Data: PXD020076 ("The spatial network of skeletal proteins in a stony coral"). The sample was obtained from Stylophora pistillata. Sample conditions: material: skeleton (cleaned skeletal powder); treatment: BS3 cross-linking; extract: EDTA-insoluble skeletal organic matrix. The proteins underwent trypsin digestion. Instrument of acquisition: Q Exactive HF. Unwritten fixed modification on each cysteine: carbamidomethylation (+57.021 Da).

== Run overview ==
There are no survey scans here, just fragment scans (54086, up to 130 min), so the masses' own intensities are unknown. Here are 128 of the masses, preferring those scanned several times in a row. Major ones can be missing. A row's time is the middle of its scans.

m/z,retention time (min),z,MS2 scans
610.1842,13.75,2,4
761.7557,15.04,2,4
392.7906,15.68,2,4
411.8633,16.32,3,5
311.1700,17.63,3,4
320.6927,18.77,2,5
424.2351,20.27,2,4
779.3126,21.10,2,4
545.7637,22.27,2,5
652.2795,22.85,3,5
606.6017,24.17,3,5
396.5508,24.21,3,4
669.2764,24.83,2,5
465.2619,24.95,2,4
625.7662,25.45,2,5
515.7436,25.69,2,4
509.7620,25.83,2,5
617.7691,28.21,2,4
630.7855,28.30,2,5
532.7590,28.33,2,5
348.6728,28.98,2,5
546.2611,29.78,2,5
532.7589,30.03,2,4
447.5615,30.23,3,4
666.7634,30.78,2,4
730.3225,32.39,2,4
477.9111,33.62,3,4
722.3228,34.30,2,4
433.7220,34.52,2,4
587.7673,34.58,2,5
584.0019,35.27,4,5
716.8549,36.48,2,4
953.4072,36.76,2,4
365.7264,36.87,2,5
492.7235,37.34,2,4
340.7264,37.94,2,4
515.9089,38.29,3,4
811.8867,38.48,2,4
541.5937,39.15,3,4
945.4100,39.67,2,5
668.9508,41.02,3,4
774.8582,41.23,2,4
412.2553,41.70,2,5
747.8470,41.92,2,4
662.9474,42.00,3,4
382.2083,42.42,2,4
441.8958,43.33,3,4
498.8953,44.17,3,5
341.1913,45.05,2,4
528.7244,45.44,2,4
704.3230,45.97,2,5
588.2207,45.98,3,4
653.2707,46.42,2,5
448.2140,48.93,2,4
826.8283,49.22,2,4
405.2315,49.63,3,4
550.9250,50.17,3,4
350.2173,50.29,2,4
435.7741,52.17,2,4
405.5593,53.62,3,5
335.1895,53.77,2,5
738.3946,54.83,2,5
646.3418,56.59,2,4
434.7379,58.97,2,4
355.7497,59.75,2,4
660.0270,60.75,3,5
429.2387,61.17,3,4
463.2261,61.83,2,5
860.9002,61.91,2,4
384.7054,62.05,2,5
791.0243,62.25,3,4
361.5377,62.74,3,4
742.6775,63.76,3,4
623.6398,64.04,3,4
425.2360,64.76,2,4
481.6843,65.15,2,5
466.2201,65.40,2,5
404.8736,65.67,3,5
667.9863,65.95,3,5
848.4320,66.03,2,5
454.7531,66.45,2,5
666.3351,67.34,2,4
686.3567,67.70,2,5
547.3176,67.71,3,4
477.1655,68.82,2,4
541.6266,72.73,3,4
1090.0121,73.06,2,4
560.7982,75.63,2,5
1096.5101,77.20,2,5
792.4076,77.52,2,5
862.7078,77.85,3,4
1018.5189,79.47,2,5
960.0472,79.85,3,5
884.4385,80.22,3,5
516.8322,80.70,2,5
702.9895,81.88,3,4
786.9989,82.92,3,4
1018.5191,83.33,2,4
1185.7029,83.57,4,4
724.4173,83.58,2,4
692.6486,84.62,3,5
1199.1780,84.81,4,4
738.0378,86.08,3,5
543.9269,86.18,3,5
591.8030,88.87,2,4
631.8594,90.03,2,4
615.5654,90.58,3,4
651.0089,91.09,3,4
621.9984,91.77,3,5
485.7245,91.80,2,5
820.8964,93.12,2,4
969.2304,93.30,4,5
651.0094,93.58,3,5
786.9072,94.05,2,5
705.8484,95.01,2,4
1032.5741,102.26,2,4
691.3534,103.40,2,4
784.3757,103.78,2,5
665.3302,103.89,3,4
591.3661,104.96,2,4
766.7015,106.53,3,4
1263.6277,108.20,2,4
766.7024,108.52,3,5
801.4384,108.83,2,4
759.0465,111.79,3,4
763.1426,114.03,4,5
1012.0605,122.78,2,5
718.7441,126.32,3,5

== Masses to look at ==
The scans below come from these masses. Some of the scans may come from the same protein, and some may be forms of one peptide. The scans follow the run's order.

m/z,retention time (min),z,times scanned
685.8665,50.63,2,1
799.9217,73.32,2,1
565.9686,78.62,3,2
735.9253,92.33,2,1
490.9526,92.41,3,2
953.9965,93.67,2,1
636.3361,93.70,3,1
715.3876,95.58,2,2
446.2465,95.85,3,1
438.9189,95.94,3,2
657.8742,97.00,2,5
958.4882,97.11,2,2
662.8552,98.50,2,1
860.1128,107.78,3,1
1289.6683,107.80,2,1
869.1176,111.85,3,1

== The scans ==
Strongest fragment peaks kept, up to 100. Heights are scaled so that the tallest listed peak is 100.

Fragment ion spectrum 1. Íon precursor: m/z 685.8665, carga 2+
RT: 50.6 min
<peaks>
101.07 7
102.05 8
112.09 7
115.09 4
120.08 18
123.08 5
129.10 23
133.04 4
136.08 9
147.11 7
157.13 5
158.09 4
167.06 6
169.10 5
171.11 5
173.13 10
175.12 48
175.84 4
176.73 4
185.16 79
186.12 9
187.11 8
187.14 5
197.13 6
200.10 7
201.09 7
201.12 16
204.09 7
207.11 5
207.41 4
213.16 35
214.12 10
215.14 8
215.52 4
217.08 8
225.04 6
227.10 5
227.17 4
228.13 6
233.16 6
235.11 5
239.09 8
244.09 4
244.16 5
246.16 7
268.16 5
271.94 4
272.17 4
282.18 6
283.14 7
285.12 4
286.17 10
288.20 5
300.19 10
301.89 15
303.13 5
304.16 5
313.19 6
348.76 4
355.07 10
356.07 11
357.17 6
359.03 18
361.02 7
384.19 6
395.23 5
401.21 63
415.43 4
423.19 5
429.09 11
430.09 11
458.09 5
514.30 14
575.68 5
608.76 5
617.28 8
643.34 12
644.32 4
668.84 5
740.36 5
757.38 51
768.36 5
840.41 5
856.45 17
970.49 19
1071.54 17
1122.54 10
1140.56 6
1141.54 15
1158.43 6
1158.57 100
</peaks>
Best candidate: VISTNVNEIPER
P(correct): 99%
From: Hemicentin-1 (HMCN1, A0A2B4SKM3)
Fragment ions:
102.05,E immonium
112.09,R-NH3 immonium
158.09,y1-NH3
173.13,IS-CO internal
175.12,y1
185.16,a2
186.12,NV-CO internal
201.12,IS internal
213.16,b2
214.12,NV internal
227.10,PE internal
244.09,NE internal
282.18,b3-H2O
285.12,STN-H2O internal
300.19,b3
303.13,STN internal
304.16,y2
357.17,NEI internal
384.19,y3-NH3
401.21,y3
514.30,y4
643.34,y5
740.36,y6-NH3
757.38,y6
856.45,y7
970.49,y8
1071.54,y9
1140.56,y10-H2O
1141.54,y10-NH3
1158.57,y10

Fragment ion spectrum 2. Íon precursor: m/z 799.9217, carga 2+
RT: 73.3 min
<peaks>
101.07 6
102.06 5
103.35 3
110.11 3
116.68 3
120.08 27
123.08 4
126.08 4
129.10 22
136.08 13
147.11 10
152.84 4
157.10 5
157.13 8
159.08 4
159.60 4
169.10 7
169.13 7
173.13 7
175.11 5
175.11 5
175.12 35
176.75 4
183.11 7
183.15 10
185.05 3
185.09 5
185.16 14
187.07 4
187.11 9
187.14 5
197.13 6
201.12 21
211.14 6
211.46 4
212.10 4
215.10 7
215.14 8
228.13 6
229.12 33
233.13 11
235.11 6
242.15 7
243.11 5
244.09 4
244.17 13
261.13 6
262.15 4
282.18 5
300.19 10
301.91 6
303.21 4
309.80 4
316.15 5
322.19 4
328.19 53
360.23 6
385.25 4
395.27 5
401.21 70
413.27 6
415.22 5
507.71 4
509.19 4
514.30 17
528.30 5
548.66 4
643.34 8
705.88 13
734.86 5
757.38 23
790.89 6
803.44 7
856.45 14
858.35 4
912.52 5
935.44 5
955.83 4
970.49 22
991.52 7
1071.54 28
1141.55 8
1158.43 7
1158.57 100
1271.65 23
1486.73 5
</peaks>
Against scan 1, the neutral mass is about 228.11 Da heavier. Recurring here: that scan's y3, y4, y5, y6, y7, y8, y9 and y10. Shifted by that mass: scan 1's b3 to 528.30 (b5 here).
Best candidate: LDVISTNVNEIPER
P(correct): 99%
From: Hemicentin-1 (HMCN1, A0A2B4SKM3)
Fragment ions:
102.06,E immonium
175.12,y1
183.15,IP-CO internal
187.11,DV-CO internal
201.12,a2
211.14,IP internal
215.10,DV internal
229.12,b2
244.09,NE internal
300.19,a3
328.19,b3
401.21,y3
514.30,y4
528.30,b5
643.34,y5
734.86,y13-NH3^2
757.38,y6
856.45,y7
970.49,y8
1071.54,y9
1141.55,y10-NH3
1158.57,y10
1271.65,y11

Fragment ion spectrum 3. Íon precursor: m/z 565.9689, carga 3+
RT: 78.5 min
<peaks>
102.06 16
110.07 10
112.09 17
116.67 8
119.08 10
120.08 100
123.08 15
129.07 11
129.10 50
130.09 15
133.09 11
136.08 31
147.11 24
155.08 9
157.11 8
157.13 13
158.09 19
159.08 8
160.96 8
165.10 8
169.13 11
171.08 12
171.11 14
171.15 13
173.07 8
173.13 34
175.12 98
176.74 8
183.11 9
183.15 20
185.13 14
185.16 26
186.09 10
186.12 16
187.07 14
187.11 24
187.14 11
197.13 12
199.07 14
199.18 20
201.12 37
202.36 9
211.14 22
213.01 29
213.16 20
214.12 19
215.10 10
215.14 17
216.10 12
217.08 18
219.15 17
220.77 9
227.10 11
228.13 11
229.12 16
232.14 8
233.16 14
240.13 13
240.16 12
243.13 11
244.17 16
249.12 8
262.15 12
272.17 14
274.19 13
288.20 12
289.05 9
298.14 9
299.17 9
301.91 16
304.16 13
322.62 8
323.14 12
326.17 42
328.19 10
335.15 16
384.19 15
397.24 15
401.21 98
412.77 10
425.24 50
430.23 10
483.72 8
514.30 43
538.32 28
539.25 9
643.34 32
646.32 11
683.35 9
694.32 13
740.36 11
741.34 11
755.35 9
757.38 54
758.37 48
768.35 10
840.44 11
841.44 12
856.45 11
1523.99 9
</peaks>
Against scan 2, the neutral mass is about 97.06 Da heavier. The peaks in common include scan 2's y1, y3, y4, y5, y6 and y7. Moved by the same mass: that scan's b2 to 326.17 (b3 here), b3 to 425.24 (b4 here).
Best candidate: PLDVISTNVNEIPER
P(correct): 99%
From: Hemicentin-1 (HMCN1, A0A2B4SKM3)
Fragment ions:
102.06,E immonium
112.09,R-NH3 immonium
157.11,y1-H2O
158.09,y1-NH3
175.12,y1
183.15,a2
211.14,b2
304.16,y2
326.17,b3
328.19,LDV internal
384.19,y3-NH3
397.24,a4
401.21,y3
425.24,b4
514.30,y4
538.32,b5
643.34,y5
740.36,y6-NH3
757.38,y6
840.44,b8
856.45,y7

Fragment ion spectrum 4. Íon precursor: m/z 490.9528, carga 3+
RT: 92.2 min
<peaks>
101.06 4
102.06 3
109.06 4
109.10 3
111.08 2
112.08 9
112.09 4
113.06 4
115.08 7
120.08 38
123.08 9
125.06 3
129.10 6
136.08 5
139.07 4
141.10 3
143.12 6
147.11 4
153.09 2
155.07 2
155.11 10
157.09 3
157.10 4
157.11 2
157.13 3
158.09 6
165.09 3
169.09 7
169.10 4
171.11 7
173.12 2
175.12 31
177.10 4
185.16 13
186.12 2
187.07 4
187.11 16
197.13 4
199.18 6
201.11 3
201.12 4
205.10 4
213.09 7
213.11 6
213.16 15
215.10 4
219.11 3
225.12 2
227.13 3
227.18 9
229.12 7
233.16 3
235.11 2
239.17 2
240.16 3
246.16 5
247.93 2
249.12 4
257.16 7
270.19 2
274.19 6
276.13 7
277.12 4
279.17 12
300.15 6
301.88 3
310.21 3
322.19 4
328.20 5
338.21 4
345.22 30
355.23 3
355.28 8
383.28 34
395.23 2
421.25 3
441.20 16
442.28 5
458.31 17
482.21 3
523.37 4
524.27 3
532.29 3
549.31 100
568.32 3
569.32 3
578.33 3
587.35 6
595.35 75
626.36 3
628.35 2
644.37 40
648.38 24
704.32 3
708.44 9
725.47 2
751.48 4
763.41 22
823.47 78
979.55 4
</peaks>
Best candidate: RIIPDIDVGFAVR
P(correct): 99%
From: Hemicentin-1 (HMCN1, A0A2B4SKM3)
Fragment ions:
112.09,R-NH3 immonium
120.08,F immonium
129.10,VG-CO internal
143.12,AV-CO internal
157.10,VG internal
157.11,y1-H2O
158.09,y1-NH3
171.11,AV internal
173.12,y3^2
175.12,y1
177.10,GF-CO internal
187.11,DV-CO internal
199.18,II-CO internal
201.12,DI-CO internal
205.10,GF internal
213.09,PD internal
215.10,DV internal
219.11,FA internal
227.18,II internal
229.12,DI internal
257.16,y2-NH3
270.19,b2
274.19,y2
276.13,GFA internal
328.20,y3-NH3
345.22,y3
355.28,a3
383.28,b3
441.20,PDID internal
532.29,y5-NH3
549.31,y5
578.33,b5-NH3
595.35,b5
648.38,y6
708.44,b6
763.41,y7
823.47,b7
979.55,b9

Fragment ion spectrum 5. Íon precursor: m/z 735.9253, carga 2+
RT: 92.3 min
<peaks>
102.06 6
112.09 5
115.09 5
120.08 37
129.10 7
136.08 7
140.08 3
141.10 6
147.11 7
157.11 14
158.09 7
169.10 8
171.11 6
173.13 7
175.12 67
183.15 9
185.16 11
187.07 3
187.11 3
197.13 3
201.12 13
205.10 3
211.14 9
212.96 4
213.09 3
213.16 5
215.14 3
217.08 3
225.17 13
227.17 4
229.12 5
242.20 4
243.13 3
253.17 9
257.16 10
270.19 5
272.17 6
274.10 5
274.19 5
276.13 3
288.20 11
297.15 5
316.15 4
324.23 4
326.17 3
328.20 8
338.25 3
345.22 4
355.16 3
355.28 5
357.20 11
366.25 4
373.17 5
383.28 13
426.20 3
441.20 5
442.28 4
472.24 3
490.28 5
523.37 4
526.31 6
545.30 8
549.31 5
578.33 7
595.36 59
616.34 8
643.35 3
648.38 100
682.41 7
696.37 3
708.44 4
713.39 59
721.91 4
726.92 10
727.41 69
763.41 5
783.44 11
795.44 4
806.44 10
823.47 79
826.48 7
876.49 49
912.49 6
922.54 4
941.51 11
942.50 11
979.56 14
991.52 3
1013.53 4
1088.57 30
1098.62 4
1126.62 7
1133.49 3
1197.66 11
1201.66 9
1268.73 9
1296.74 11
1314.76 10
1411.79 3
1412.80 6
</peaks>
Same neutral mass as scan 4, at another charge and at about the same time. Shared peaks include that scan's b7, b9, y1, y2, y3, y5, y6 and y7.
Best candidate: RIIPDIDVGFAVR
P(correct): 99%
From: Hemicentin-1 (HMCN1, A0A2B4SKM3)
Fragment ions:
112.09,R-NH3 immonium
120.08,F immonium
157.11,y1-H2O
158.09,y1-NH3
171.11,AV internal
175.12,y1
183.15,IP-CO internal
201.12,DI-CO internal
205.10,GF internal
211.14,IP internal
213.09,PD internal
227.17,II internal
229.12,DI internal
242.20,a2
253.17,b2-NH3
257.16,y2-NH3
270.19,b2
274.19,y2
276.13,GFA internal
324.23,IIP internal
326.17,IPD internal
328.20,y3-NH3
345.22,y3
355.28,a3
366.25,b3-NH3
383.28,b3
441.20,PDID internal
490.28,b9^2
549.31,y5
578.33,b5-NH3
595.36,b5
648.38,y6
708.44,b6
726.92,precursor-H2O^2
727.41,precursor-NH3^2
763.41,y7
806.44,b7-NH3
823.47,b7
876.49,y8
922.54,b8
979.56,b9
991.52,y9
1088.57,y10
1098.62,a10
1126.62,b10
1197.66,b11
1201.66,y11
1268.73,a12
1296.74,b12

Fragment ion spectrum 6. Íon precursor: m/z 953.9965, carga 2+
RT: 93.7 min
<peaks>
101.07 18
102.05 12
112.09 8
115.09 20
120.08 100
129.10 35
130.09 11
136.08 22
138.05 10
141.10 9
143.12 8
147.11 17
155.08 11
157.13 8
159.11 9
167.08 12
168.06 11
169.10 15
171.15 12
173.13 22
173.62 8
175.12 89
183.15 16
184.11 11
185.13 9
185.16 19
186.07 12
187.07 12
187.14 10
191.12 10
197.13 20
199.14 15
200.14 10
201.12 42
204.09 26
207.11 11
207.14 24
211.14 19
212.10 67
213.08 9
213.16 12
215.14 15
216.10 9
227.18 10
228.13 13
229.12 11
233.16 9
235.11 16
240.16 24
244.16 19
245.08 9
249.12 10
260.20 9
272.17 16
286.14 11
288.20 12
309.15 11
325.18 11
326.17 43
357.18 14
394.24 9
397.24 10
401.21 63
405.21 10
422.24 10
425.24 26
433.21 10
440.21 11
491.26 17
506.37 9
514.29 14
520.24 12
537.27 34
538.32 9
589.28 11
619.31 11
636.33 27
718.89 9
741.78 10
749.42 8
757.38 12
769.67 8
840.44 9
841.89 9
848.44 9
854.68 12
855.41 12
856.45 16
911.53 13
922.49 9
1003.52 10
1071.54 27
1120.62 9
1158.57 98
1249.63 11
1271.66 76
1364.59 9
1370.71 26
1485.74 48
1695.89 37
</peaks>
Against scan 3, this peptide measures about 211.09 Da heavier. The peaks in common include that scan's y1, y3, y4, y6 and y7. Shifted by that mass: that scan's b2 to 422.24 (b4 here), b3 to 537.27 (b5 here), b4 to 636.33 (b6 here), b5 to 749.42 (b7 here).
Best candidate: PNPLDVISTNVNEIPER
P(correct): 99%
From: Hemicentin-1 (HMCN1, A0A2B4SKM3)
Fragment ions:
102.05,E immonium
112.09,R-NH3 immonium
175.12,y1
184.11,a2
212.10,b2
309.15,b3
325.18,NPL internal
326.17,PLD internal
357.18,NEI internal
394.24,a4
401.21,y3
405.21,b4-NH3
422.24,b4
425.24,PLDV internal
440.21,NPLD internal
514.29,y4
520.24,b5-NH3
537.27,b5
538.32,PLDVI internal
619.31,b6-NH3
636.33,b6
749.42,b7
757.38,y6
848.44,y15^2
856.45,y7
1071.54,y9
1158.57,y10
1271.66,y11
1370.71,y12
1485.74,y13
1695.89,y15

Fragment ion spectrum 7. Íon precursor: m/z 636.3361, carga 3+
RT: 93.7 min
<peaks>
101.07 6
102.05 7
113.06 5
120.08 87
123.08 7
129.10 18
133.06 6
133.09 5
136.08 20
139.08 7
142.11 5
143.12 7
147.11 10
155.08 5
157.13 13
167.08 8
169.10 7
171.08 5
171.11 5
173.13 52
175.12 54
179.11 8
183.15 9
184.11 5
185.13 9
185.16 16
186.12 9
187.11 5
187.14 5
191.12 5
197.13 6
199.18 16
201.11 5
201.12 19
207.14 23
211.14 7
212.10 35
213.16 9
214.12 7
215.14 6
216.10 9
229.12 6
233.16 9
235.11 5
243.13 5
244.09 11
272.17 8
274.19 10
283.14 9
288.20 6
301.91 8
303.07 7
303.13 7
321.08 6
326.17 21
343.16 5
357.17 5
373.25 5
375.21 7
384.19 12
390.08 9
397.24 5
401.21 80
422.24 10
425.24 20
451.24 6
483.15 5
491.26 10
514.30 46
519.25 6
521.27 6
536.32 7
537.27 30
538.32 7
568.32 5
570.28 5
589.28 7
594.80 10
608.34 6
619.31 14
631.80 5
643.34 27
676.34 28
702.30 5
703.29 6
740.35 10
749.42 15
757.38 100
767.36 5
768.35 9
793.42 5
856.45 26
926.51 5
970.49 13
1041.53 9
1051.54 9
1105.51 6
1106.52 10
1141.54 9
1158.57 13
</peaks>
Same neutral mass as scan 6, at another charge and at about the same time. The peaks in common include scan 6's b5, b7, y1, y3, y4, y6, y7 and y10.
Best candidate: PNPLDVISTNVNEIPER
P(correct): 99%
From: Hemicentin-1 (HMCN1, A0A2B4SKM3)
Fragment ions:
102.05,E immonium
175.12,y1
184.11,a2
201.11,y3^2
212.10,b2
303.13,STN internal
326.17,PLD internal
343.16,VNE internal
357.17,NEI internal
384.19,y3-NH3
401.21,y3
422.24,b4
425.24,PLDV internal
514.30,y4
519.25,b5-H2O
537.27,b5
538.32,PLDVI internal
619.31,b6-NH3
643.34,y5
740.35,y6-NH3
749.42,b7
757.38,y6
856.45,y7
970.49,y8
1051.54,b10
1141.54,y10-NH3
1158.57,y10

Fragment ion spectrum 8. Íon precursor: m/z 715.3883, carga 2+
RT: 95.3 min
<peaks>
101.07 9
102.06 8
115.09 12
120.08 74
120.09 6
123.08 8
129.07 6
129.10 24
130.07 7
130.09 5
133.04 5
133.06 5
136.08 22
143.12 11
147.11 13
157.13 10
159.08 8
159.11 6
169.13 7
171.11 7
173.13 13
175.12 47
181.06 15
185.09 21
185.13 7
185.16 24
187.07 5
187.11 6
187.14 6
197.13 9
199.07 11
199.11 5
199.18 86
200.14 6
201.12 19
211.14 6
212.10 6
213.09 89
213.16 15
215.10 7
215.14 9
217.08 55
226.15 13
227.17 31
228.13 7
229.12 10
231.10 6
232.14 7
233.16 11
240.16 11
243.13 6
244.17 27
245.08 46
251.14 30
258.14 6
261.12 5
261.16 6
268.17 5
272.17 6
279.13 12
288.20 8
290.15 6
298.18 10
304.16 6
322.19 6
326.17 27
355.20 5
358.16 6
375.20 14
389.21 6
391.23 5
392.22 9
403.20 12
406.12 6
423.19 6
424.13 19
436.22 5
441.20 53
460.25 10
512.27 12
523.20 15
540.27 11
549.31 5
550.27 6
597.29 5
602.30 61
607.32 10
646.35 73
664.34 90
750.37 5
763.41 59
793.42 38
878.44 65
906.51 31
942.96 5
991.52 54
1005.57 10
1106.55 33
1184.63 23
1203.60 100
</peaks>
Best candidate: IIPDIDVGFAVRD
P(correct): 99%
From: Hemicentin-1 (HMCN1, A0A2B4SKM3)
Fragment ions:
120.08,F immonium
199.18,a2
227.17,b2
290.15,y2
326.17,IPD internal
375.20,VGFA internal
389.21,y3
441.20,PDID internal
460.25,y4
540.27,PDIDV internal
597.29,PDIDVG internal
602.30,y11^2
607.32,y5
664.34,y6
763.41,y7
878.44,y8
991.52,y9
1106.55,y10
1203.60,y11

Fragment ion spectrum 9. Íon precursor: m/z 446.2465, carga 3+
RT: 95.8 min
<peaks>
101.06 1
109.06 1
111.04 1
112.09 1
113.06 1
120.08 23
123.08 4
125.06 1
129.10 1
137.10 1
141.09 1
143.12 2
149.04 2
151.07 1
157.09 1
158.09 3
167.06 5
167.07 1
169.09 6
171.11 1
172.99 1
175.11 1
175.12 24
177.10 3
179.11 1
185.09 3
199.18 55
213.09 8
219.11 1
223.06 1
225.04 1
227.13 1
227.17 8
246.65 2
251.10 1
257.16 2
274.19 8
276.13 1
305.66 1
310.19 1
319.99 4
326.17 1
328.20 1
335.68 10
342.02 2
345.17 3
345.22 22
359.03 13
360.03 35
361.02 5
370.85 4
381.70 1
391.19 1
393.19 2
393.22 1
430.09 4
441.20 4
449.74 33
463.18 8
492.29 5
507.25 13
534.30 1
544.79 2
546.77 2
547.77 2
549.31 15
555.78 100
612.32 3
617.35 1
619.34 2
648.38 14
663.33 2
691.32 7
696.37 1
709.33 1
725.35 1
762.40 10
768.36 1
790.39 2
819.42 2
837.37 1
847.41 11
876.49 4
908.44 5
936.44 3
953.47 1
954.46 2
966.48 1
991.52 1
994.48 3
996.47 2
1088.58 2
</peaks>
Compared with scan 5, this peptide measures about 134.12 Da lighter. The peaks in common include scan 5's y1, y2, y3, y5 and y6.
Best candidate: IIPDIDVGFAVR and a sodium ion in place of a proton (+21.982 Da), position not fixed by the fragments
P(correct): 90%
From: Hemicentin-1 (HMCN1, A0A2B4SKM3)
Fragment ions:
112.09,R-NH3 immonium
120.08,F immonium
143.12,AV-CO internal
158.09,y1-NH3
171.11,AV internal
175.12,y1
185.09,PD-CO internal
199.18,a2
213.09,PD internal
219.11,FA internal
227.17,b2
246.65,y4^2
251.10,ID[Cation:Na] internal
257.16,y2-NH3
274.19,y2
276.13,GFA internal
326.17,IPD internal
328.20,y3-NH3
345.22,y3
370.85,y10^3
449.74,y8^2
463.18,PDID[Cation:Na] internal
492.29,y4
507.25,y9^2
546.77,y10-H2O^2
549.31,y5
555.78,y10^2
612.32,y11^2
648.38,y6
768.36,y7-NH3
996.47,y9-NH3

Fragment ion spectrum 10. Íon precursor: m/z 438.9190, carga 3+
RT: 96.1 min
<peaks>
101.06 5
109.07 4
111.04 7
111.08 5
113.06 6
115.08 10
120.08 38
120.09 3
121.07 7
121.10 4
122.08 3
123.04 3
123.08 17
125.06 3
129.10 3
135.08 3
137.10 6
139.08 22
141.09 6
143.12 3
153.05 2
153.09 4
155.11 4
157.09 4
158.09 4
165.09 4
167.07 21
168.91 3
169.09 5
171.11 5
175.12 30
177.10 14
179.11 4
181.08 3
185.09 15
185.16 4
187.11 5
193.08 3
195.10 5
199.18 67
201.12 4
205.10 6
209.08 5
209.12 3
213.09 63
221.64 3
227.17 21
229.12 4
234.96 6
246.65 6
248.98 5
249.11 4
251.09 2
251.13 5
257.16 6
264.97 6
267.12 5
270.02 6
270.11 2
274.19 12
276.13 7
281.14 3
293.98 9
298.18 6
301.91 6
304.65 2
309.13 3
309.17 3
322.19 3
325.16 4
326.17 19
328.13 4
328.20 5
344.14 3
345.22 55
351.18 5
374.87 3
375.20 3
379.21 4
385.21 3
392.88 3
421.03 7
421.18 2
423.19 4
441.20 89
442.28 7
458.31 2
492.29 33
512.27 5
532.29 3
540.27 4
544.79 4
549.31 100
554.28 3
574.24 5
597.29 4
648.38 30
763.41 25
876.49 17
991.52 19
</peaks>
Compared with scan 9, the neutral mass is about 21.98 Da lighter. Recurring here: that scan's b2, y1, y2, y3, y4, y4^2, y5 and y6. Moved by the same mass, divided by the ion's charge: that scan's y10^2 to 544.79.
Best candidate: IIPDIDVGFAVR
P(correct): 99%
From: Hemicentin-1 (HMCN1, A0A2B4SKM3)
Fragment ions:
120.08,F immonium
143.12,AV-CO internal
158.09,y1-NH3
171.11,AV internal
175.12,y1
177.10,GF-CO internal
185.09,PD-CO internal
199.18,a2
201.12,DI-CO internal
205.10,GF internal
213.09,PD internal
227.17,b2
229.12,DI internal
246.65,y4^2
257.16,y2-NH3
274.19,y2
276.13,GFA internal
326.17,IPD internal
328.20,y3-NH3
344.14,DID internal
345.22,y3
375.20,VGFA internal
385.21,IDVG internal
441.20,PDID internal
492.29,y4
532.29,y5-NH3
540.27,PDIDV internal
544.79,y10^2
549.31,y5
597.29,PDIDVG internal
648.38,y6
763.41,y7
876.49,y8
991.52,y9

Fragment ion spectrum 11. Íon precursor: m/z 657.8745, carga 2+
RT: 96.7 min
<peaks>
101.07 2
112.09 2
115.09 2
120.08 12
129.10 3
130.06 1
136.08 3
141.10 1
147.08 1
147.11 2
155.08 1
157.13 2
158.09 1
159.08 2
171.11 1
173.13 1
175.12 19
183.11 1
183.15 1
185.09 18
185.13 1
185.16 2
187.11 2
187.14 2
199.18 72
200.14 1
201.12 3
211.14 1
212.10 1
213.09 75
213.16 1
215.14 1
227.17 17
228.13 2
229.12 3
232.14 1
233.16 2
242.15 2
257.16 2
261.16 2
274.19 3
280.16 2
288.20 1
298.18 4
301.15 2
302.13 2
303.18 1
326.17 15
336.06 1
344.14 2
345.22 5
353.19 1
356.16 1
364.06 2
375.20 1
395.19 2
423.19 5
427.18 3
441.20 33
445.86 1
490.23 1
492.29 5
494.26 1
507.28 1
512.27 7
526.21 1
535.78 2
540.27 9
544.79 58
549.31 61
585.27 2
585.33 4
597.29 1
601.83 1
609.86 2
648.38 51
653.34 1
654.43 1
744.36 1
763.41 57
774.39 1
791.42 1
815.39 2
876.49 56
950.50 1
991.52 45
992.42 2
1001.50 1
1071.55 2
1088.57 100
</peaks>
Same neutral mass as scan 10, in a different charge state. Recurring here: that scan's y3, y4, y5, y6, y7, y8, y9 and y10^2.
Best candidate: IIPDIDVGFAVR
P(correct): 99%
From: Hemicentin-1 (HMCN1, A0A2B4SKM3)
Fragment ions:
112.09,R-NH3 immonium
120.08,F immonium
158.09,y1-NH3
171.11,AV internal
175.12,y1
183.15,IP-CO internal
185.09,PD-CO internal
199.18,a2
201.12,DI-CO internal
211.14,IP internal
213.09,PD internal
227.17,b2
229.12,DI internal
257.16,y2-NH3
274.19,y2
326.17,IPD internal
344.14,DID internal
345.22,y3
375.20,VGFA internal
441.20,PDID internal
492.29,y4
535.78,y10-H2O^2
540.27,PDIDV internal
544.79,y10^2
549.31,y5
597.29,PDIDVG internal
648.38,y6
763.41,y7
876.49,y8
991.52,y9
1071.55,y10-NH3
1088.57,y10

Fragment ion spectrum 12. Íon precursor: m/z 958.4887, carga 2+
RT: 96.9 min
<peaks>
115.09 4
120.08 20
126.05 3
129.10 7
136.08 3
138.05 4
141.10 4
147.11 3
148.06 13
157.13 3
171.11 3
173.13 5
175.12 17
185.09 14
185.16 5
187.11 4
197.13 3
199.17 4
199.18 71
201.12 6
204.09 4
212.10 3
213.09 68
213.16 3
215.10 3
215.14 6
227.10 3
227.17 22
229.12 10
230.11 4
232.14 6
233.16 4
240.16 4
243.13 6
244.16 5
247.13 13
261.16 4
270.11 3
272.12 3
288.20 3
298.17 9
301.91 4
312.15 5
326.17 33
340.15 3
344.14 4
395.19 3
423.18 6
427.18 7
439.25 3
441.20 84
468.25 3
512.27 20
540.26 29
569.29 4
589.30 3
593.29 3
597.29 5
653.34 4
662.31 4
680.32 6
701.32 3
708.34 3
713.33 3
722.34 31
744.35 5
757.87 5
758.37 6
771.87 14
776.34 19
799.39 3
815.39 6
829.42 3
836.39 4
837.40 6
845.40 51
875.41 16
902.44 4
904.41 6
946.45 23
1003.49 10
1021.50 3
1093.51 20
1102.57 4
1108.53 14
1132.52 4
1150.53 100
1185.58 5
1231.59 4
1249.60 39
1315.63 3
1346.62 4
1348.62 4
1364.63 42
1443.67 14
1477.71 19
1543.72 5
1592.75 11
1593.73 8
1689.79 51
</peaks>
Relative to scan 8, the neutral mass is about 486.20 Da heavier. Recurring here: that scan's b2. Moved by the same mass: scan 8's y2 to 776.34 (y6 here), y3 to 875.41 (y7 here), y4 to 946.45 (y8 here), y5 to 1093.51 (y9 here), y6 to 1150.53 (y10 here).
Best candidate: IIPDIDVGFAVRDEEVE
P(correct): 99%
From: Hemicentin-1 (HMCN1, A0A2B4SKM3)
Fragment ions:
120.08,F immonium
148.06,y1
171.11,AV internal
185.09,PD-CO internal
187.11,DV-CO internal
199.18,a2
213.09,PD internal
215.10,DV internal
227.17,b2
229.12,y2-H2O
247.13,y2
272.12,DVG internal
326.17,IPD internal
344.14,DID internal
439.25,b4
441.20,PDID internal
540.26,PDIDV internal
597.29,PDIDVG internal
776.34,y6
836.39,y15-H2O^2
845.40,y15^2
875.41,y7
946.45,y8
1093.51,y9
1132.52,y10-H2O
1150.53,y10
1231.59,y11-H2O
1249.60,y11
1346.62,y12-H2O
1364.63,y12
1477.71,y13
1592.75,y14
1689.79,y15

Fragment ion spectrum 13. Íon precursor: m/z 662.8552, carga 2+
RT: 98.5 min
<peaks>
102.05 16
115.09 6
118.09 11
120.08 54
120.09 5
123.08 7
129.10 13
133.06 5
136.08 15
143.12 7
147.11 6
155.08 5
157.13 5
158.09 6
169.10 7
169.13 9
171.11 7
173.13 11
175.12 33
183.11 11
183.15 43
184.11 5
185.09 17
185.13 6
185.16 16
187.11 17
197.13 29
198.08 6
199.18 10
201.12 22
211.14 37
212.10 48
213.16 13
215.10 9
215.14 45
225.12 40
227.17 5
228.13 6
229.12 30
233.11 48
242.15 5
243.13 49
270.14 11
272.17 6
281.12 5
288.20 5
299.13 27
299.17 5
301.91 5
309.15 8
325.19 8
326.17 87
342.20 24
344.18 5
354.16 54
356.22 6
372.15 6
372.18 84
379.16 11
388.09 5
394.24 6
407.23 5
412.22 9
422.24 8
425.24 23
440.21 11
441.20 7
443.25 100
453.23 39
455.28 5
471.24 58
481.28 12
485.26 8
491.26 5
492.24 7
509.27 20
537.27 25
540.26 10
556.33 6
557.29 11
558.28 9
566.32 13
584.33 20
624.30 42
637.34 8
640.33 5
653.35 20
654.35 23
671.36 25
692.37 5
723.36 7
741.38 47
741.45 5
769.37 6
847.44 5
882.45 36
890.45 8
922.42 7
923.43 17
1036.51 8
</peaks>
Best candidate: ELEVISPNPLDV
P(correct): 99%
From: Hemicentin-1 (HMCN1, A0A2B4SKM3)
Fragment ions:
102.05,a1
118.09,y1
173.13,IS-CO internal
183.11,IS-H2O internal
183.15,PL-CO internal
184.11,PN-CO internal
185.09,SP internal
185.16,VI-CO internal
201.12,IS internal
211.14,PL internal
212.10,PN internal
213.16,VI internal
215.10,y2-H2O
215.14,a2
225.12,b2-H2O
229.12,EV internal
233.11,y2
243.13,b2
281.12,SPN-H2O internal
299.13,SPN internal
309.15,PNP internal
325.19,NPL internal
326.17,PLD internal
342.20,LEV internal
344.18,a3
354.16,b3-H2O
372.18,b3
412.22,ISPN internal
422.24,PNPL internal
425.24,y4-H2O
440.21,NPLD internal
443.25,y4
453.23,b4-H2O
455.28,LEVI internal
471.24,b4
537.27,PNPLD internal
540.26,y5-NH3
556.33,a5
557.29,y5
566.32,b5-H2O
584.33,b5
653.35,b6-H2O
654.35,y6
671.36,b6
723.36,y7-H2O
741.38,y7
882.45,b8

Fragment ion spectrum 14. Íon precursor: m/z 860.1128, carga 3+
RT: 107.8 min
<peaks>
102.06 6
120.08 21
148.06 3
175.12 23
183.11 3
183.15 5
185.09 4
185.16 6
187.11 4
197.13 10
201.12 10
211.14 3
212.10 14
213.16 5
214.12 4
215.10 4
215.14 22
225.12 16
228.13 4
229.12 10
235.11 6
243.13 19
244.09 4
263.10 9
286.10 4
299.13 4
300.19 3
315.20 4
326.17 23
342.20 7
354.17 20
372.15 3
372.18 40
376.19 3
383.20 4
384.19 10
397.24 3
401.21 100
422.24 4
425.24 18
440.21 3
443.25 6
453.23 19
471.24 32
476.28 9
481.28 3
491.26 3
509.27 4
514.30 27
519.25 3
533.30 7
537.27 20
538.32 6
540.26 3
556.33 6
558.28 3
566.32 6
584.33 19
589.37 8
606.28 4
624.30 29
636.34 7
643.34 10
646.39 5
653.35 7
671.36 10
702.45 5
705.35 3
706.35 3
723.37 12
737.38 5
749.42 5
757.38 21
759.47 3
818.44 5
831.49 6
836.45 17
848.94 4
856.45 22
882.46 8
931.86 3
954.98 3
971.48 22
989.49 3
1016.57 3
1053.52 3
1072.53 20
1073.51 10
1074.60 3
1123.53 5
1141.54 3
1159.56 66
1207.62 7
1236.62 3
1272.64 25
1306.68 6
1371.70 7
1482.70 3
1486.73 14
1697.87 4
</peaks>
Against scan 7, the neutral mass is about 671.33 Da heavier. Recurring here: that scan's y1, y3, y4, y5, y6 and y7.
Best candidate: ELEVISPNPLDVISTN[Deamidated]VNEIPER
P(correct): 99%
From: Hemicentin-1 (HMCN1, A0A2B4SKM3)
Fragment ions:
102.06,a1
175.12,y1
183.11,IS-H2O internal
183.15,PL-CO internal
185.09,SP internal
185.16,VI-CO internal
187.11,DV-CO internal
201.12,IS internal
211.14,PL internal
212.10,PN internal
213.16,VI internal
214.12,VN internal
215.10,DV internal
215.14,a2
225.12,b2-H2O
229.12,EV internal
243.13,b2
244.09,NE internal
299.13,SPN internal
300.19,VIS internal
326.17,PLD internal
342.20,LEV internal
354.17,b3-H2O
372.18,b3
383.20,y3-H2O
384.19,y3-NH3
397.24,VISP internal
401.21,y3
422.24,PNPL internal
425.24,PLDV internal
440.21,NPLD internal
443.25,a4
453.23,b4-H2O
471.24,b4
514.30,y4
537.27,PNPLD internal
538.32,PLDVI internal
556.33,a5
566.32,b5-H2O
584.33,b5
636.34,PNPLDV internal
643.34,y5
653.35,b6-H2O
671.36,b6
757.38,y6
848.94,y15^2
856.45,y7
882.46,b8
971.48,y8
989.49,y18-NH3^2
1072.53,y9
1141.54,y10-H2O
1159.56,y10
1207.62,b11
1272.64,y11
1306.68,b12
1371.70,y12
1486.73,y13

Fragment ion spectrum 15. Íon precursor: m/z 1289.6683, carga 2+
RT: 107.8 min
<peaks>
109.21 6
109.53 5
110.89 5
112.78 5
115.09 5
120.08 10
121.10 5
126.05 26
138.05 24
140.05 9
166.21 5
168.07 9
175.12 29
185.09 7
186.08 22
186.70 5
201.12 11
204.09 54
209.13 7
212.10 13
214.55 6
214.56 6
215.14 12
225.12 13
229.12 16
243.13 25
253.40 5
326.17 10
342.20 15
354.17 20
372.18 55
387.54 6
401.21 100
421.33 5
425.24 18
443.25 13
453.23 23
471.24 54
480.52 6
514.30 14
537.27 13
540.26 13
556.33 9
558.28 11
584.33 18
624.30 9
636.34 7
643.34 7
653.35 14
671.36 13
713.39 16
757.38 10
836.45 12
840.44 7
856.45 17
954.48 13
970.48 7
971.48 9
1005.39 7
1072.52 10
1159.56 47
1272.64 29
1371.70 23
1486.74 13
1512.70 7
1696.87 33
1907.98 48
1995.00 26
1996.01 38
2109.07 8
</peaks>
The same neutral mass as scan 14, at another charge and at about the same time. The peaks in common include scan 14's y6, y7, y8, y9, y10, y11, y12 and y13.
Best candidate: ELEVISPNPLDVISTN[Deamidated]VNEIPER
P(correct): 99%
From: Hemicentin-1 (HMCN1, A0A2B4SKM3)
Fragment ions:
175.12,y1
185.09,SP internal
201.12,IS internal
212.10,PN internal
215.14,a2
225.12,b2-H2O
229.12,EV internal
243.13,b2
326.17,PLD internal
342.20,LEV internal
354.17,b3-H2O
372.18,b3
401.21,y3
425.24,PLDV internal
443.25,a4
453.23,b4-H2O
471.24,b4
514.30,y4
537.27,PNPLD internal
556.33,a5
584.33,b5
643.34,y5
653.35,b6-H2O
671.36,b6
757.38,y6
856.45,y7
954.48,y17^2
971.48,y8
1072.52,y9
1159.56,y10
1272.64,y11
1371.70,y12
1486.74,y13
1696.87,y15
1907.98,y17
1995.00,y18
1996.01,y18 iso1

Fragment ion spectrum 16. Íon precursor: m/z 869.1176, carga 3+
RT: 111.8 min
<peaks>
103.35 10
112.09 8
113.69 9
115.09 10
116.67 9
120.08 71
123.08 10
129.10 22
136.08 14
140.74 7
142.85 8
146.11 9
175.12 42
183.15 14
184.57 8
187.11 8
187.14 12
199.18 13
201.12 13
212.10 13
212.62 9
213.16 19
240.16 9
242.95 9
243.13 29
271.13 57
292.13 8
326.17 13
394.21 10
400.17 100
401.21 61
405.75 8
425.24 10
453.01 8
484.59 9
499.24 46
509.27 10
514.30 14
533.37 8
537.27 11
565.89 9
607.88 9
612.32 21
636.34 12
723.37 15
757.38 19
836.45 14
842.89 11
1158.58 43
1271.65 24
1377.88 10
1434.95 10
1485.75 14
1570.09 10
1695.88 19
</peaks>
Compared with scan 15, this peptide measures about 27.01 Da heavier. Recurring here: that scan's y1, y3, y4 and y6.
Best candidate: [Formyl]-ELEVISPNPLDVISTNVNEIPER
P(correct): 90%
From: Hemicentin-1 (HMCN1, A0A2B4SKM3)
Fragment ions:
112.09,R-NH3 immonium
175.12,y1
201.12,IS internal
212.10,PN internal
213.16,VI internal
243.13,a2
271.13,b2
326.17,PLD internal
400.17,b3
401.21,y3
425.24,PLDV internal
499.24,b4
514.30,y4
612.32,b5
636.34,y11^2
757.38,y6
1158.58,y10
1271.65,y11
1485.75,y13
1695.88,y15

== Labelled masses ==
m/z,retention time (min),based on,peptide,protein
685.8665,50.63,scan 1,VISTNVNEIPER,HMCN1
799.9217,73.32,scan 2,LDVISTNVNEIPER,HMCN1
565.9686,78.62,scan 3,PLDVISTNVNEIPER,HMCN1
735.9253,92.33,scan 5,RIIPDIDVGFAVR,HMCN1
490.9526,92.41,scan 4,RIIPDIDVGFAVR,HMCN1
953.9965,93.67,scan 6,PNPLDVISTNVNEIPER,HMCN1
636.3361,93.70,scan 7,PNPLDVISTNVNEIPER,HMCN1
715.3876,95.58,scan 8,IIPDIDVGFAVRD,HMCN1
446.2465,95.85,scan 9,"IIPDIDVGFAVR and a sodium ion in place of a proton (+21.982 Da), position not fixed by the fragments",HMCN1
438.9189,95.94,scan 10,IIPDIDVGFAVR,HMCN1
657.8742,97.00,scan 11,IIPDIDVGFAVR,HMCN1
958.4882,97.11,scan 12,IIPDIDVGFAVRDEEVE,HMCN1
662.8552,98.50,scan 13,ELEVISPNPLDV,HMCN1
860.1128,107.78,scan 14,ELEVISPNPLDVISTN[Deamidated]VNEIPER,HMCN1
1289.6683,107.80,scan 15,ELEVISPNPLDVISTN[Deamidated]VNEIPER,HMCN1
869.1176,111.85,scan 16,[Formyl]-ELEVISPNPLDVISTNVNEIPER,HMCN1

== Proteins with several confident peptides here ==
- Scans 1, 2, 3, 4, 5, 6, 7, 8, 9, 10, 11, 12, 13, 14, 15 and 16: 10 peptides of Hemicentin-1 (HMCN1, A0A2B4SKM3). These scans cover residues 604-626 and 638-655 of its 1532 residues.